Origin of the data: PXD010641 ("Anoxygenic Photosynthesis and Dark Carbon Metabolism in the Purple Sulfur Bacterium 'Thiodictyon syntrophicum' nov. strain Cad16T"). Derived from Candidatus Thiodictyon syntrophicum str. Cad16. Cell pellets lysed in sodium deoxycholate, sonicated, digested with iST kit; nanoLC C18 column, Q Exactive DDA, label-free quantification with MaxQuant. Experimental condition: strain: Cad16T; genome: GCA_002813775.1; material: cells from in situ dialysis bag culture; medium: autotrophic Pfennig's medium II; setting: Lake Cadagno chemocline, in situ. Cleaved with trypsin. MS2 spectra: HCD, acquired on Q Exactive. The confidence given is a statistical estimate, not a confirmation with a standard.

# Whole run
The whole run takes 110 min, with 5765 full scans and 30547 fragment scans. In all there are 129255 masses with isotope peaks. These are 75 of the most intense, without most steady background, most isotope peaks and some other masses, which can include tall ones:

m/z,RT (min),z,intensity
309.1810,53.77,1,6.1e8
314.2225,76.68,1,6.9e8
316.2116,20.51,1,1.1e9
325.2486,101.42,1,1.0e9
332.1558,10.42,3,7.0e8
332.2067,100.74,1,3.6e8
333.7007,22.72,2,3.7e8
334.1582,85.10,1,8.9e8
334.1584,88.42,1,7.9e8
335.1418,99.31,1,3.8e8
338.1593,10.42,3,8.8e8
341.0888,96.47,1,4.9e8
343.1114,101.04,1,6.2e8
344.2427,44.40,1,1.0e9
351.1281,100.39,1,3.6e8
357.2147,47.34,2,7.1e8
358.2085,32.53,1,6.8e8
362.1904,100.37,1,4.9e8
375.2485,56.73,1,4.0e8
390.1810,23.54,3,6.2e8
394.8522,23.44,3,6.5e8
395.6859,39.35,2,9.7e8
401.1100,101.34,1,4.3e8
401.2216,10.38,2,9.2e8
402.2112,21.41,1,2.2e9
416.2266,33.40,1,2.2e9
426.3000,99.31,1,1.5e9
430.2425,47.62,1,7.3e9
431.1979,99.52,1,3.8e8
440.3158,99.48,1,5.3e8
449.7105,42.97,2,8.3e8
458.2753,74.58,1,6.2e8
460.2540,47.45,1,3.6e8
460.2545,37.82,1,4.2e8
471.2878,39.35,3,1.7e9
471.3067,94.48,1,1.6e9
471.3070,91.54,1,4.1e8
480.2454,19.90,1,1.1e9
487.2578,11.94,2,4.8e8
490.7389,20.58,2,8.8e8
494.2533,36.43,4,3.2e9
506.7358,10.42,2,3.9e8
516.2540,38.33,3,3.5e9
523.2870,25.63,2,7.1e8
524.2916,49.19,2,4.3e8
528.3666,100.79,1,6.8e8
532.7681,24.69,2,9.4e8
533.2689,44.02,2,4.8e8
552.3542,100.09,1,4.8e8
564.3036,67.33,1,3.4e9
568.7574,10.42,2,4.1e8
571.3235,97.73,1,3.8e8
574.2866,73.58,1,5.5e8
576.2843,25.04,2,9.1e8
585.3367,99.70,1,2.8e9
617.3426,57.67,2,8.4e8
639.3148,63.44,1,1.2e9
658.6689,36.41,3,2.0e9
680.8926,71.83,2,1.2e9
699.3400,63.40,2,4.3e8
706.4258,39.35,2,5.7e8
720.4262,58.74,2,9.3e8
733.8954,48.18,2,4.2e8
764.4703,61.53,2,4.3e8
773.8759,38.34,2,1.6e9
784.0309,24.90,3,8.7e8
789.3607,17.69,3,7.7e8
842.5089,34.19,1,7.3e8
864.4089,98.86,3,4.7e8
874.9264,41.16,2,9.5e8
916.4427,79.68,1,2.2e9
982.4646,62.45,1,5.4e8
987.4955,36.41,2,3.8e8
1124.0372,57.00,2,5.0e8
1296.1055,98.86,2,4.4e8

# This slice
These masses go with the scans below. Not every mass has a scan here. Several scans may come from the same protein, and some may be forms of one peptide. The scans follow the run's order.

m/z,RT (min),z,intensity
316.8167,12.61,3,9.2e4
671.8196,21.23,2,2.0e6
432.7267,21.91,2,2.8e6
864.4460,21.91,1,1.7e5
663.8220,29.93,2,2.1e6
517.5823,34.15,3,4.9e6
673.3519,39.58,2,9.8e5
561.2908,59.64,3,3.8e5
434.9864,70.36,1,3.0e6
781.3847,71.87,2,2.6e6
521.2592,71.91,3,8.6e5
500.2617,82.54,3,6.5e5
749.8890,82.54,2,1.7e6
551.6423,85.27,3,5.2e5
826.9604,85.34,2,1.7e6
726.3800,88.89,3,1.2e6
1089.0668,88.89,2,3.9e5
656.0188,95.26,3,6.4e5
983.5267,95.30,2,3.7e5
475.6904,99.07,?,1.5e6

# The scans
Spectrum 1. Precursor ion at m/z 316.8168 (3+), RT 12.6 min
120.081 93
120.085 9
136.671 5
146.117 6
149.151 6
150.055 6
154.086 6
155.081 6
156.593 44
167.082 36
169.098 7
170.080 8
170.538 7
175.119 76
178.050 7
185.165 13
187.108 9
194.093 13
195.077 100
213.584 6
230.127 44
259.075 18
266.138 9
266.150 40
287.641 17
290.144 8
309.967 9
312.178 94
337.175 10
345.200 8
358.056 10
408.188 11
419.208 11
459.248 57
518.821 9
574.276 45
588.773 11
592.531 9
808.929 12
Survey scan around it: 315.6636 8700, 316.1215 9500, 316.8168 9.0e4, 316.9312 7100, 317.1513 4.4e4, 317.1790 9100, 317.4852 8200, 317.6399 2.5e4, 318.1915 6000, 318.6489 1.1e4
Rank 1: QM[+15.9949]VDFHR, very strong, 99%
From: Glucose-1-phosphate adenylyltransferase (THSYN_28005, A0A2K8UFT3, Candidatus Thiodictyon)
Peak labels: y2 (312.178) | imm(F) (120.081) | y1 (175.119) | y3 (459.248) | y4 (574.276) | y2(2+) (156.593) | y3(2+) (230.127) | b2-NH3 (259.075) | y4(2+) (287.641) | y5(2+) (337.175)

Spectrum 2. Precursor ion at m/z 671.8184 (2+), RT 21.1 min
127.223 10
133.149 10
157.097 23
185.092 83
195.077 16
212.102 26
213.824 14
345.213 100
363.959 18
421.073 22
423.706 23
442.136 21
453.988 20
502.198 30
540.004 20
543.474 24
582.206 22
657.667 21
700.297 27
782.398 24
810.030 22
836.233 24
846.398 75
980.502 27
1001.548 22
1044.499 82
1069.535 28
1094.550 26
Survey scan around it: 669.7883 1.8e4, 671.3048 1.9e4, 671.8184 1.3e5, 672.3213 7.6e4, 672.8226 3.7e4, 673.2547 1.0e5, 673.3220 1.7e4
Rank 1: SPNPTPM[+15.9949]AADPTK, strong, 90%
From: Glucose-1-phosphate adenylyltransferase (THSYN_28005, A0A2K8UFT3, Candidatus Thiodictyon)
Peak labels: y3 (345.213) | b2 (185.092) | y10 (1044.499) | y8 (846.398) | internal-PM[+15.9949]AAD (502.198) | y10-CH4SO (980.502) | internal-PN (212.102) | y11-CH4SO (1094.550) | y8-CH4SO (782.398) | a2 (157.097) | y8(2+) (423.706)

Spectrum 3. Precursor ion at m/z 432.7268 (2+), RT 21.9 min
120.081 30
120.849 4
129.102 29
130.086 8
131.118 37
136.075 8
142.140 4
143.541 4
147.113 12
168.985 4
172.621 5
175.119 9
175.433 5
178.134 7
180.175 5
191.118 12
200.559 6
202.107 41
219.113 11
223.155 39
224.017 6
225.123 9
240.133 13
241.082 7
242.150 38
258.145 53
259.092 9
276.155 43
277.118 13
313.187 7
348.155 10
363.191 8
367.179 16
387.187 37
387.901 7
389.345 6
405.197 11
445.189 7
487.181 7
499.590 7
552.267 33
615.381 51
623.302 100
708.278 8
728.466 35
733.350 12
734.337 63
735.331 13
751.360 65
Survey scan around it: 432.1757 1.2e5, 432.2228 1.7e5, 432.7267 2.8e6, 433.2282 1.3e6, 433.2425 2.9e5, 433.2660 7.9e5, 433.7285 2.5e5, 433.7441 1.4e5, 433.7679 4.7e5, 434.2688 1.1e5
Rank 1: IQAFEEK, very strong, 99%
From: Glucose-1-phosphate adenylyltransferase (THSYN_28005, A0A2K8UFT3, Candidatus Thiodictyon)
Peak labels: y5 (623.302) | y6 (751.360) | y6-NH3 (734.337) | y2-H2O (258.145) | y2 (276.155) | b2 (242.150) | y3-H2O (387.187) | y4 (552.267) | imm(F) (120.081) | y1-H2O (129.102) | y6-H2O(2+) (367.179) | internal-FE (277.118) | y1 (147.113) | internal-AF-CO (191.118) | y6-H2O (733.350) | y3 (405.197) | internal-AF (219.113) | internal-AFE (348.155) | b2-NH3 (225.123) | internal-EE (259.092) | y1-NH3 (130.086) | b3 (313.187) | internal-EE-H2O (241.082)

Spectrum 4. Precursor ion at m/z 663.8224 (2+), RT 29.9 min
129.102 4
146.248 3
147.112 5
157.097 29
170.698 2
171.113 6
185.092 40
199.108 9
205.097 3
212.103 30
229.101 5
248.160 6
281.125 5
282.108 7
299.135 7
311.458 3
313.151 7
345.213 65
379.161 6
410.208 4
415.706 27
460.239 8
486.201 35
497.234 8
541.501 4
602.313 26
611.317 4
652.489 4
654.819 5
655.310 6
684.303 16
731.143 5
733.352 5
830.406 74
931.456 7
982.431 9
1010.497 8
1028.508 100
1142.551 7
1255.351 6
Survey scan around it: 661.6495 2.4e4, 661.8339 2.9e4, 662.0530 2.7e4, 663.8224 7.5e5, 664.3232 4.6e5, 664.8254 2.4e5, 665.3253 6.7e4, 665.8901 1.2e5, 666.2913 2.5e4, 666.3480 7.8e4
Against scan 2, this peptide measures about 15.99 Da lighter. Shared peaks include that scan's b2 and y3. Shifted by that mass, divided by the ion's charge: scan 2's y8 to 830.406, y8(2+) to 415.706, y10 to 1028.508.
Rank 1: SPNPTPMAADPTK, very strong, 99%
From: Glucose-1-phosphate adenylyltransferase (THSYN_28005, A0A2K8UFT3, Candidatus Thiodictyon)
Peak labels: y10 (1028.508) | y8 (830.406) | y3 (345.213) | b2 (185.092) | internal-PMAAD (486.201) | internal-PN (212.103) | a2 (157.097) | y8(2+) (415.706) | y6 (602.313) | b10 (982.431) | internal-PT (199.108) | y10-H2O (1010.497) | y4 (460.239) | b5 (497.234) | y11 (1142.551) | b3 (299.135) | y9 (931.456) | b3-NH3 (282.108) | internal-NPT (313.151) | y2 (248.160) | precursor-NH3(2+) (655.310) | internal-PT-CO (171.113) | b4-NH3 (379.161) | internal-PM (229.101) | precursor-H2O(2+) (654.819) | y1 (147.112) | b3-H2O (281.125) | y7 (733.352) | y1-H2O (129.102)

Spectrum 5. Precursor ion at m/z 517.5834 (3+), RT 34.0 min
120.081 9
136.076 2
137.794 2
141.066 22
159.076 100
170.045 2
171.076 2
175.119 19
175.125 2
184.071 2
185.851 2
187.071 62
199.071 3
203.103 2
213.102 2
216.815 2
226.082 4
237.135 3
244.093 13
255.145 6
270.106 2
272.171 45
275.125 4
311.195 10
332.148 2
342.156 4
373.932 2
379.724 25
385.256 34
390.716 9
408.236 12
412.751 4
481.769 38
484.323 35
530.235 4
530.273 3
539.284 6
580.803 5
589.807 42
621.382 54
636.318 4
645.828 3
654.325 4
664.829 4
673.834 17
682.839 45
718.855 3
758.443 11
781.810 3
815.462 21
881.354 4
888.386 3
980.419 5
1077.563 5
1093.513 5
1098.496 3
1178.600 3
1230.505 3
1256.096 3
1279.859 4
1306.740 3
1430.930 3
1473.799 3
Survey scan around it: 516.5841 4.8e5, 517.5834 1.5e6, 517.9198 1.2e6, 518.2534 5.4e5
Rank 1: DAGETDFGHHVLPR, very strong, 99%
From: Glucose-1-phosphate adenylyltransferase (THSYN_28005, A0A2K8UFT3, Candidatus Thiodictyon)
Peak labels: a2 (159.076) | b2 (187.071) | y5 (621.382) | y12(2+) (682.839) | y2 (272.171) | y10(2+) (589.807) | y8(2+) (481.769) | y4 (484.323) | y3 (385.256) | y6(2+) (379.724) | y7 (815.462) | y1 (175.119) | y12-H2O(2+) (673.834) | b3 (244.093) | y7(2+) (408.236) | y6 (758.443) | y5(2+) (311.195) | imm(F) (120.081) | y2-NH3 (255.145) | y9(2+) (539.284) | y10-H2O(2+) (580.803) | y9 (1077.563) | internal-FGH (342.156) | b3-H2O (226.082) | y11(2+) (654.325) | internal-HH (275.125) | y10 (1178.600) | internal-HV (237.135) | y9-H2O(2+) (530.273) | internal-GHH (332.148)

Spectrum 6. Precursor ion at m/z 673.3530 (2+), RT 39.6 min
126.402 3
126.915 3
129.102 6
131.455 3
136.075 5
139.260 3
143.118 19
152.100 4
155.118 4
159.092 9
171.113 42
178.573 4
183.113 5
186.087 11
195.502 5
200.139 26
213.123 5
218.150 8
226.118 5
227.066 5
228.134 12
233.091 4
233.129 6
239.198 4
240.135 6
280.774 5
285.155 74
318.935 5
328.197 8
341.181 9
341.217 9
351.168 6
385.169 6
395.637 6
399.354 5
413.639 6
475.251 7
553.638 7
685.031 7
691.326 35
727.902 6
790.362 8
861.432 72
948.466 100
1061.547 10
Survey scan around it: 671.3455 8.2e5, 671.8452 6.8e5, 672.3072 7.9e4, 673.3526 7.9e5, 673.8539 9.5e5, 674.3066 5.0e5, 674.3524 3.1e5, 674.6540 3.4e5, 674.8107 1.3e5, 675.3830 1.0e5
Rank 1: unassigned

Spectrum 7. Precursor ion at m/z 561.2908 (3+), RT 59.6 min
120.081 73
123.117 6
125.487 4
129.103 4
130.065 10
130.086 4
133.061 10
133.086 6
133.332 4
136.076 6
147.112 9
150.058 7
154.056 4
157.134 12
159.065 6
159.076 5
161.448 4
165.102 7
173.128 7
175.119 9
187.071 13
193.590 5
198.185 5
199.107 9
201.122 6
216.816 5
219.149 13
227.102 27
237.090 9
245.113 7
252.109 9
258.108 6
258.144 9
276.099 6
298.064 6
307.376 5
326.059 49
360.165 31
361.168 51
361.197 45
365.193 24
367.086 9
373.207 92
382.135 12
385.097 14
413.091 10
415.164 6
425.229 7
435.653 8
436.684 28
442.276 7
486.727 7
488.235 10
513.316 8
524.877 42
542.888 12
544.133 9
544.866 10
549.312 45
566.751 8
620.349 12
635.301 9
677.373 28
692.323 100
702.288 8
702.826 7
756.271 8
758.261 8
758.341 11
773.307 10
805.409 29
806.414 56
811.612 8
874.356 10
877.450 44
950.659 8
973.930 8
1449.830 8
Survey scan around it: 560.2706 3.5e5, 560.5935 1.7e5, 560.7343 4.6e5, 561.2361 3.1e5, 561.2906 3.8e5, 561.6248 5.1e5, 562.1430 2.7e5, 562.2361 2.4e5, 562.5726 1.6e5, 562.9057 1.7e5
Rank 1: HNLIAAGEAIGFDPEK, very strong, 99%
From: Glucose-1-phosphate adenylyltransferase (THSYN_28005, A0A2K8UFT3, Candidatus Thiodictyon)
Peak labels: y6 (692.323) | y3 (373.207) | imm(F) (120.081) | b8 (806.414) | b5 (549.312) | b9 (877.450) | y7 (805.409) | b7 (677.373) | internal-PE (227.102) | b3 (365.193) | internal-GE (187.071) | b6 (620.349) | y4 (488.235) | y1 (147.112) | internal-PE-CO (199.107) | b2 (252.109) | y5 (635.301) | y2-H2O (258.144) | internal-AGE (258.108) | internal-GE-CO (159.076) | y1-H2O (129.103) | y1-NH3 (130.086)

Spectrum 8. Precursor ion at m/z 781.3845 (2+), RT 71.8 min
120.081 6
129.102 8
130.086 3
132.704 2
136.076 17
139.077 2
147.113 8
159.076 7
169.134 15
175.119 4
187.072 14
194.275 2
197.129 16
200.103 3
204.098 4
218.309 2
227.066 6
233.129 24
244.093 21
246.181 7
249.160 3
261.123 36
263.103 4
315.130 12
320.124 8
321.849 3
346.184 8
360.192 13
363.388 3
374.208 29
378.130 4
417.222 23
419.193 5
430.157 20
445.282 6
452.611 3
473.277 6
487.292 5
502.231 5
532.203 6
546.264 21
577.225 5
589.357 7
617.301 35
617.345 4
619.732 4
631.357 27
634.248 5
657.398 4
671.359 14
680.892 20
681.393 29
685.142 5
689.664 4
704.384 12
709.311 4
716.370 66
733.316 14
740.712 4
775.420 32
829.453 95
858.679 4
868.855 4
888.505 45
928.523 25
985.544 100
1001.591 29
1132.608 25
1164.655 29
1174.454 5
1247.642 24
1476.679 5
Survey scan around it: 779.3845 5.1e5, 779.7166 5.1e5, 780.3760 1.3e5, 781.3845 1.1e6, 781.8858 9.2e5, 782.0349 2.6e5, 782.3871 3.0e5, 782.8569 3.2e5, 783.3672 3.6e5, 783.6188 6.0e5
Rank 1: DAQDFGVIVAEANGR, very strong, 99%
From: Glucose-1-phosphate adenylyltransferase (THSYN_28005, A0A2K8UFT3, Candidatus Thiodictyon)
Peak labels: y10 (985.544) | y8 (829.453) | y7 (716.370) | y6 (617.301) | y9 (928.523) | y11 (1132.608) | y12 (1247.642) | y4 (417.222) | y5 (546.264) | internal-QD (244.093) | b4 (430.157) | b7 (733.316) | b2 (187.072) | b3 (315.130) | internal-DFG (320.124) | y3 (346.184) | a2 (159.076) | imm(F) (120.081) | b6 (634.248) | internal-DFGV (419.193) | b5 (577.225) | y1 (175.119) | internal-DF (263.103) | internal-AQ (200.103)

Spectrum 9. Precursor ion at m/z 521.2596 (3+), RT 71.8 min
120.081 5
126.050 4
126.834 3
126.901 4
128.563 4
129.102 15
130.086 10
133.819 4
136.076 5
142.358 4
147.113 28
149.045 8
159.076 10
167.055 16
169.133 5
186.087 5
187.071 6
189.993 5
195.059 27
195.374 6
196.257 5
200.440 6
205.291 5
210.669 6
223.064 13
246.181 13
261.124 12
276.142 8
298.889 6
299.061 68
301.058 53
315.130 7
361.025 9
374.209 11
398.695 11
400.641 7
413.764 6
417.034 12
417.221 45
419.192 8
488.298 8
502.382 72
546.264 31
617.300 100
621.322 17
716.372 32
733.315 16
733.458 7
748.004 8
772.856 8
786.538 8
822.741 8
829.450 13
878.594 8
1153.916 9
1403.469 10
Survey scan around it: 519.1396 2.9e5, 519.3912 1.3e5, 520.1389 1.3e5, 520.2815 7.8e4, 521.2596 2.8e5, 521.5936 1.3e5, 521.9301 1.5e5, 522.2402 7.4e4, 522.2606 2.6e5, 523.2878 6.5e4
Same neutral mass as scan 8, at another charge and at about the same time. The peaks in common include scan 8's b2, b3, b7, y4, y5, y6, y7 and y8.
Rank 1: DAQDFGVIVAEANGR, very strong, 99%
From: Glucose-1-phosphate adenylyltransferase (THSYN_28005, A0A2K8UFT3, Candidatus Thiodictyon)
Peak labels: y6 (617.300) | y4 (417.221) | y7 (716.372) | y5 (546.264) | b7 (733.315) | y8 (829.450) | a2 (159.076) | internal-DFGV (419.192) | b3 (315.130) | b2 (187.071) | imm(F) (120.081)

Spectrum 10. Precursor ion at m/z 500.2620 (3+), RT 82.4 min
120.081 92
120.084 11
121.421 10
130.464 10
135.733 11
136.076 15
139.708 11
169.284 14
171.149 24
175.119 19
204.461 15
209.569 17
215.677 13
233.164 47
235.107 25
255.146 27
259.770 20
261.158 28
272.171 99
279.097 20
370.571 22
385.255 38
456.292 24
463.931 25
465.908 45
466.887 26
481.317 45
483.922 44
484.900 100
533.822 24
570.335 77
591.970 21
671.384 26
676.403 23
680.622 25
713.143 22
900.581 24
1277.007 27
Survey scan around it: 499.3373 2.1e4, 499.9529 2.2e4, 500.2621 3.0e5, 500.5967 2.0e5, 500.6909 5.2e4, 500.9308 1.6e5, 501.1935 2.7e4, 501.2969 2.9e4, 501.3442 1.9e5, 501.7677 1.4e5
Rank 1: LFAYDFATNAIPR, very strong, 99%
From: Glucose-1-phosphate adenylyltransferase (THSYN_28005, A0A2K8UFT3, Candidatus Thiodictyon)
Peak labels: y2 (272.171) | imm(F) (120.081) | y5 (570.335) | a2 (233.164) | y3 (385.255) | b2 (261.158) | y2-NH3 (255.146) | y6 (671.384) | internal-AY (235.107) | y4 (456.292) | internal-YD (279.097) | y1 (175.119) | imm(Y) (136.076)

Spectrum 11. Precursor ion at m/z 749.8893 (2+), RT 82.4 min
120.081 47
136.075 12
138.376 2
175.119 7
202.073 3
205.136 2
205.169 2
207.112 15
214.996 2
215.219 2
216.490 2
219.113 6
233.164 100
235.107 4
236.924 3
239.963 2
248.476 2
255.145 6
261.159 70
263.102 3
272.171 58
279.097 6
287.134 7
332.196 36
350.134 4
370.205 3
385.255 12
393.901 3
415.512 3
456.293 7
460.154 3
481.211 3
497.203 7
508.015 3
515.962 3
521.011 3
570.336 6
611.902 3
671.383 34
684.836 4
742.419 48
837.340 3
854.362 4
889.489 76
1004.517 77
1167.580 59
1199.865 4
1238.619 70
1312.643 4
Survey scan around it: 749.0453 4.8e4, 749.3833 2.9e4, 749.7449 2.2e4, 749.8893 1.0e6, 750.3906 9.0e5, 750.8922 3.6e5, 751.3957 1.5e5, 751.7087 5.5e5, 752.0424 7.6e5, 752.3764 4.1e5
The same neutral mass as scan 10, at another charge and at about the same time. Shared peaks include scan 10's b2, y1, y2, y3, y4, y5 and y6.
Rank 1: LFAYDFATNAIPR, very strong, 99%
From: Glucose-1-phosphate adenylyltransferase (THSYN_28005, A0A2K8UFT3, Candidatus Thiodictyon)
Peak labels: a2 (233.164) | y9 (1004.517) | y8 (889.489) | y11 (1238.619) | b2 (261.159) | y10 (1167.580) | y2 (272.171) | y7 (742.419) | imm(F) (120.081) | b3 (332.196) | y6 (671.383) | internal-AY-CO (207.112) | imm(Y) (136.075) | y3 (385.255) | y1 (175.119) | y4 (456.293) | internal-FAYD (497.203) | internal-ATN (287.134) | internal-FA (219.113) | internal-YD (279.097) | y2-NH3 (255.145) | y5 (570.336) | internal-AY (235.107) | internal-AYD (350.134) | y12-NH3(2+) (684.836) | internal-DF (263.102)

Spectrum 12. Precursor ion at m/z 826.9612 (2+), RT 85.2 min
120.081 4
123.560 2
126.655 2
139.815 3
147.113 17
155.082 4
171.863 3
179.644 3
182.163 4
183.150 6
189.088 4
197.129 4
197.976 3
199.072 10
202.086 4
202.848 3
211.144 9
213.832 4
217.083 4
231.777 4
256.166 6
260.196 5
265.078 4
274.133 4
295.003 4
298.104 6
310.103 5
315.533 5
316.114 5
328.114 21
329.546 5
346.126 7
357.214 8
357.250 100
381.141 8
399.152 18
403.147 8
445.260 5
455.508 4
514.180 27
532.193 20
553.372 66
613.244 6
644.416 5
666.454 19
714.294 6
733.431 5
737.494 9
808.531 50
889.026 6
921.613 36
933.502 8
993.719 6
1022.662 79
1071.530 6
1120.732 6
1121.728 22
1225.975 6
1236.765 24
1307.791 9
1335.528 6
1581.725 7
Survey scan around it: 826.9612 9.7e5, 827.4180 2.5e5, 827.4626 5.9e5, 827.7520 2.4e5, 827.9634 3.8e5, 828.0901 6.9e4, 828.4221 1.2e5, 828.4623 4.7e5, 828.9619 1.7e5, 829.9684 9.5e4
Rank 1: ESEADVTIAALPVPLK, very strong, 99%
From: Glucose-1-phosphate adenylyltransferase (THSYN_28005, A0A2K8UFT3, Candidatus Thiodictyon)
Peak labels: y3 (357.250) | y10 (1022.662) | y5 (553.372) | y8 (808.531) | y9 (921.613) | b5-H2O (514.180) | y12 (1236.765) | y11 (1121.728) | b3-H2O (328.114) | b5 (532.193) | y6 (666.454) | b4-H2O (399.152) | y1 (147.113) | b2-H2O (199.072) | internal-LP (211.144) | y13 (1307.791) | y7 (737.494) | internal-SEAD (403.147) | internal-TIAA (357.214) | b3 (346.126) | b7-H2O (714.294) | internal-EAD-H2O (298.104) | internal-LP-CO (183.150) | b6-H2O (613.244) | internal-IAA (256.166) | y2 (260.196) | internal-EAD (316.114) | a2 (189.088) | b2 (217.083) | internal-PV (197.129)

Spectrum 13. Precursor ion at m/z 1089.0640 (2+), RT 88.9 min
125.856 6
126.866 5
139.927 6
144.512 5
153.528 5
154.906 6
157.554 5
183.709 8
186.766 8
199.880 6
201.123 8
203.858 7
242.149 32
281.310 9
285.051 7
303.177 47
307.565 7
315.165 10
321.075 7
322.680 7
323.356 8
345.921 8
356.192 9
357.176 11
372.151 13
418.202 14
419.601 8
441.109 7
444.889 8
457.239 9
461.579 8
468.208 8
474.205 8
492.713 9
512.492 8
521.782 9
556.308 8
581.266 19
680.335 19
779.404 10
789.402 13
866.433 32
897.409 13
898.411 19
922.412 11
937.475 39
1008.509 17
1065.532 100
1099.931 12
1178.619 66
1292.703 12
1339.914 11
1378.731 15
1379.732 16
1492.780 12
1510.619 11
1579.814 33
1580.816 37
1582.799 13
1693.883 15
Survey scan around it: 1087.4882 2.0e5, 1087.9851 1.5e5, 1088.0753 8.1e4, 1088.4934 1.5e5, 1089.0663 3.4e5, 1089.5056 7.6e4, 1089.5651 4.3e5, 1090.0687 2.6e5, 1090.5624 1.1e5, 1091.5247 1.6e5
Rank 1: IQGGEISNSLLGAASVVYDGAR, very strong, 99%
From: Glucose-1-phosphate adenylyltransferase (THSYN_28005, A0A2K8UFT3, Candidatus Thiodictyon)
Peak labels: y11 (1065.532) | y12 (1178.619) | y3 (303.177) | y9 (937.475) | y16 M+1 (1580.816) | y16 (1579.814) | b2 (242.149) | y8 (866.433) | y6 (680.335) | y5 (581.266) | y10 (1008.509) | y14 M+1 (1379.732) | y14 (1378.731) | y4 (418.202) | internal-QGGE (372.151) | y15 (1492.780) | internal-GGEI (357.176) | y7 (779.404) | internal-ISN (315.165) | b4 (356.192) | b5-NH3 (468.208) | internal-IS (201.123)

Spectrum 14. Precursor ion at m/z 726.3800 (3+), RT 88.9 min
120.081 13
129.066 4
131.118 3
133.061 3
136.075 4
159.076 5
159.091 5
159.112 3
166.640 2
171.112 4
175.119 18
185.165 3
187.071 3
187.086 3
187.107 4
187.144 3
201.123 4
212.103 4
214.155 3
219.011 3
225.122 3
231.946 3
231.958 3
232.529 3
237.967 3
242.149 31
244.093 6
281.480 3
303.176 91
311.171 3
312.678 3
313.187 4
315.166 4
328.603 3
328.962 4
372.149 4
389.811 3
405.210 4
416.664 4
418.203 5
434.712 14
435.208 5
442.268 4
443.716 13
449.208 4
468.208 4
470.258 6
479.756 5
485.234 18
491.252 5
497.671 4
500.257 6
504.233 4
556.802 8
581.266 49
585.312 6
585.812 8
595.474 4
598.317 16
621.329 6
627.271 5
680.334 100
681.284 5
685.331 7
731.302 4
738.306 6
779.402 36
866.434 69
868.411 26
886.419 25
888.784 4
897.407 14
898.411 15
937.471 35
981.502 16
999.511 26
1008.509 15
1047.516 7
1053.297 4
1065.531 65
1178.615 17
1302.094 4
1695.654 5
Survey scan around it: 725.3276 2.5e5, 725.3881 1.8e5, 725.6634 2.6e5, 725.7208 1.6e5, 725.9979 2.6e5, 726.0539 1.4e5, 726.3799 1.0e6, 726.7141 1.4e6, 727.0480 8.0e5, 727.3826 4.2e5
The same neutral mass as scan 13, at another charge and at about the same time. The peaks in common include scan 13's y5, y6, y7, y8, y9, y10, y11 and y12.
Rank 1: IQGGEISNSLLGAASVVYDGAR, very strong, 99%
From: Glucose-1-phosphate adenylyltransferase (THSYN_28005, A0A2K8UFT3, Candidatus Thiodictyon)
Peak labels: y6 (680.334) | y3 (303.176) | y8 (866.434) | y11 (1065.531) | y5 (581.266) | y7 (779.402) | y9 (937.471) | b2 (242.149) | b10 (999.511) | b9-H2O (868.411) | b9 (886.419) | y1 (175.119) | b5 (485.234) | y12 (1178.615) | b6 (598.317) | b10-H2O (981.502) | y10 (1008.509) | y11-H2O (1047.516) | internal-GGE (244.093) | y4 (418.203) | internal-AS (159.076) | internal-QGGE (372.149) | internal-SV (187.107) | imm(Y) (136.075) | b5-NH3 (468.208) | internal-LGAA (313.187) | internal-LG (171.112) | internal-GA (129.066) | internal-IS (201.123) | internal-ISN (315.166) | a2 (214.155) | b2-NH3 (225.122) | internal-SV-CO (159.112) | internal-GE (187.071)

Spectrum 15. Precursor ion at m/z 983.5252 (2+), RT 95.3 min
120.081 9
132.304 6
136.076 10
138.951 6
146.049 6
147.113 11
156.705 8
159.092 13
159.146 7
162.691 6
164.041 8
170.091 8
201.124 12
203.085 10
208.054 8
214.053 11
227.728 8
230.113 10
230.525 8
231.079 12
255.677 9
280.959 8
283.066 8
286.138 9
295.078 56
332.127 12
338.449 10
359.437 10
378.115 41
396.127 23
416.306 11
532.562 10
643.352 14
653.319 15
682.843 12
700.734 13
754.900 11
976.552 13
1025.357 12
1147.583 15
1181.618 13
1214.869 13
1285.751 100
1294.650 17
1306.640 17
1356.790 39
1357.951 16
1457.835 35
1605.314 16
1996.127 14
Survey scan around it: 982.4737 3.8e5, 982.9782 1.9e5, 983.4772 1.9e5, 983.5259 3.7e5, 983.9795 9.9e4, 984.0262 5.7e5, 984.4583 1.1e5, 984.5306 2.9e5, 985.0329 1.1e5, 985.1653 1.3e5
Rank 1: M[+15.9949]M[+15.9949]TLTAPLVFADLLAQAK, strong, 90%
From: ChrR-like cupin domain-containing protein (THSYN_20650, A0A2K8UC84, Candidatus Thiodictyon)
Peak labels: y12 (1285.751) | b2 (295.078) | b3-H2O (378.115) | y13 (1356.790) | y14 (1457.835) | b3 (396.127) | y9 (976.552) | b3-CH4SO (332.127) | b2-CH4SO (231.079) | y2-NH3 (201.124) | y1 (147.113) | imm(F) (120.081)

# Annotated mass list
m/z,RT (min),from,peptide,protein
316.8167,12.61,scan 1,QM[+15.9949]VDFHR,Glucose-1-phosphate adenylyltransferase (A0A2K8UFT3)
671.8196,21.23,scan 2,SPNPTPM[+15.9949]AADPTK,Glucose-1-phosphate adenylyltransferase (A0A2K8UFT3)
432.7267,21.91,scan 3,IQAFEEK,Glucose-1-phosphate adenylyltransferase (A0A2K8UFT3)
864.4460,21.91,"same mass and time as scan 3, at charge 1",IQAFEEK,Glucose-1-phosphate adenylyltransferase (A0A2K8UFT3)
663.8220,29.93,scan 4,SPNPTPMAADPTK,Glucose-1-phosphate adenylyltransferase (A0A2K8UFT3)
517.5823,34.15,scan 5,DAGETDFGHHVLPR,Glucose-1-phosphate adenylyltransferase (A0A2K8UFT3)
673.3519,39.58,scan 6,not assigned,-
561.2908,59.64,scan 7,HNLIAAGEAIGFDPEK,Glucose-1-phosphate adenylyltransferase (A0A2K8UFT3)
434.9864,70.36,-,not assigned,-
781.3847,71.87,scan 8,DAQDFGVIVAEANGR,Glucose-1-phosphate adenylyltransferase (A0A2K8UFT3)
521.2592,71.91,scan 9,DAQDFGVIVAEANGR,Glucose-1-phosphate adenylyltransferase (A0A2K8UFT3)
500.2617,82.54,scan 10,LFAYDFATNAIPR,Glucose-1-phosphate adenylyltransferase (A0A2K8UFT3)
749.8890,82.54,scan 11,LFAYDFATNAIPR,Glucose-1-phosphate adenylyltransferase (A0A2K8UFT3)
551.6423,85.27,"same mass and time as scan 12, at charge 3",ESEADVTIAALPVPLK,Glucose-1-phosphate adenylyltransferase (A0A2K8UFT3)
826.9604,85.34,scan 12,ESEADVTIAALPVPLK,Glucose-1-phosphate adenylyltransferase (A0A2K8UFT3)
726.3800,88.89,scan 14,IQGGEISNSLLGAASVVYDGAR,Glucose-1-phosphate adenylyltransferase (A0A2K8UFT3)
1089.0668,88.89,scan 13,IQGGEISNSLLGAASVVYDGAR,Glucose-1-phosphate adenylyltransferase (A0A2K8UFT3)
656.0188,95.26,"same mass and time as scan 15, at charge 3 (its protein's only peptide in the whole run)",M[+15.9949]M[+15.9949]TLTAPLVFADLLAQAK,ChrR-like cupin domain-containing protein (A0A2K8UC84) (rests on one peptide)
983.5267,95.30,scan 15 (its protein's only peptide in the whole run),M[+15.9949]M[+15.9949]TLTAPLVFADLLAQAK,ChrR-like cupin domain-containing protein (A0A2K8UC84) (rests on one peptide)
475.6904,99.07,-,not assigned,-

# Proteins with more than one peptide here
- Scans 1, 2, 3, 4, 5, 7, 8, 9, 10, 11, 12, 13 and 14: 9 peptides of Glucose-1-phosphate adenylyltransferase (THSYN_28005, A0A2K8UFT3, Candidatus Thiodictyon). These scans cover residues 141-198, 222-235, 242-254, 308-329 and 372-387 of its 424 residues.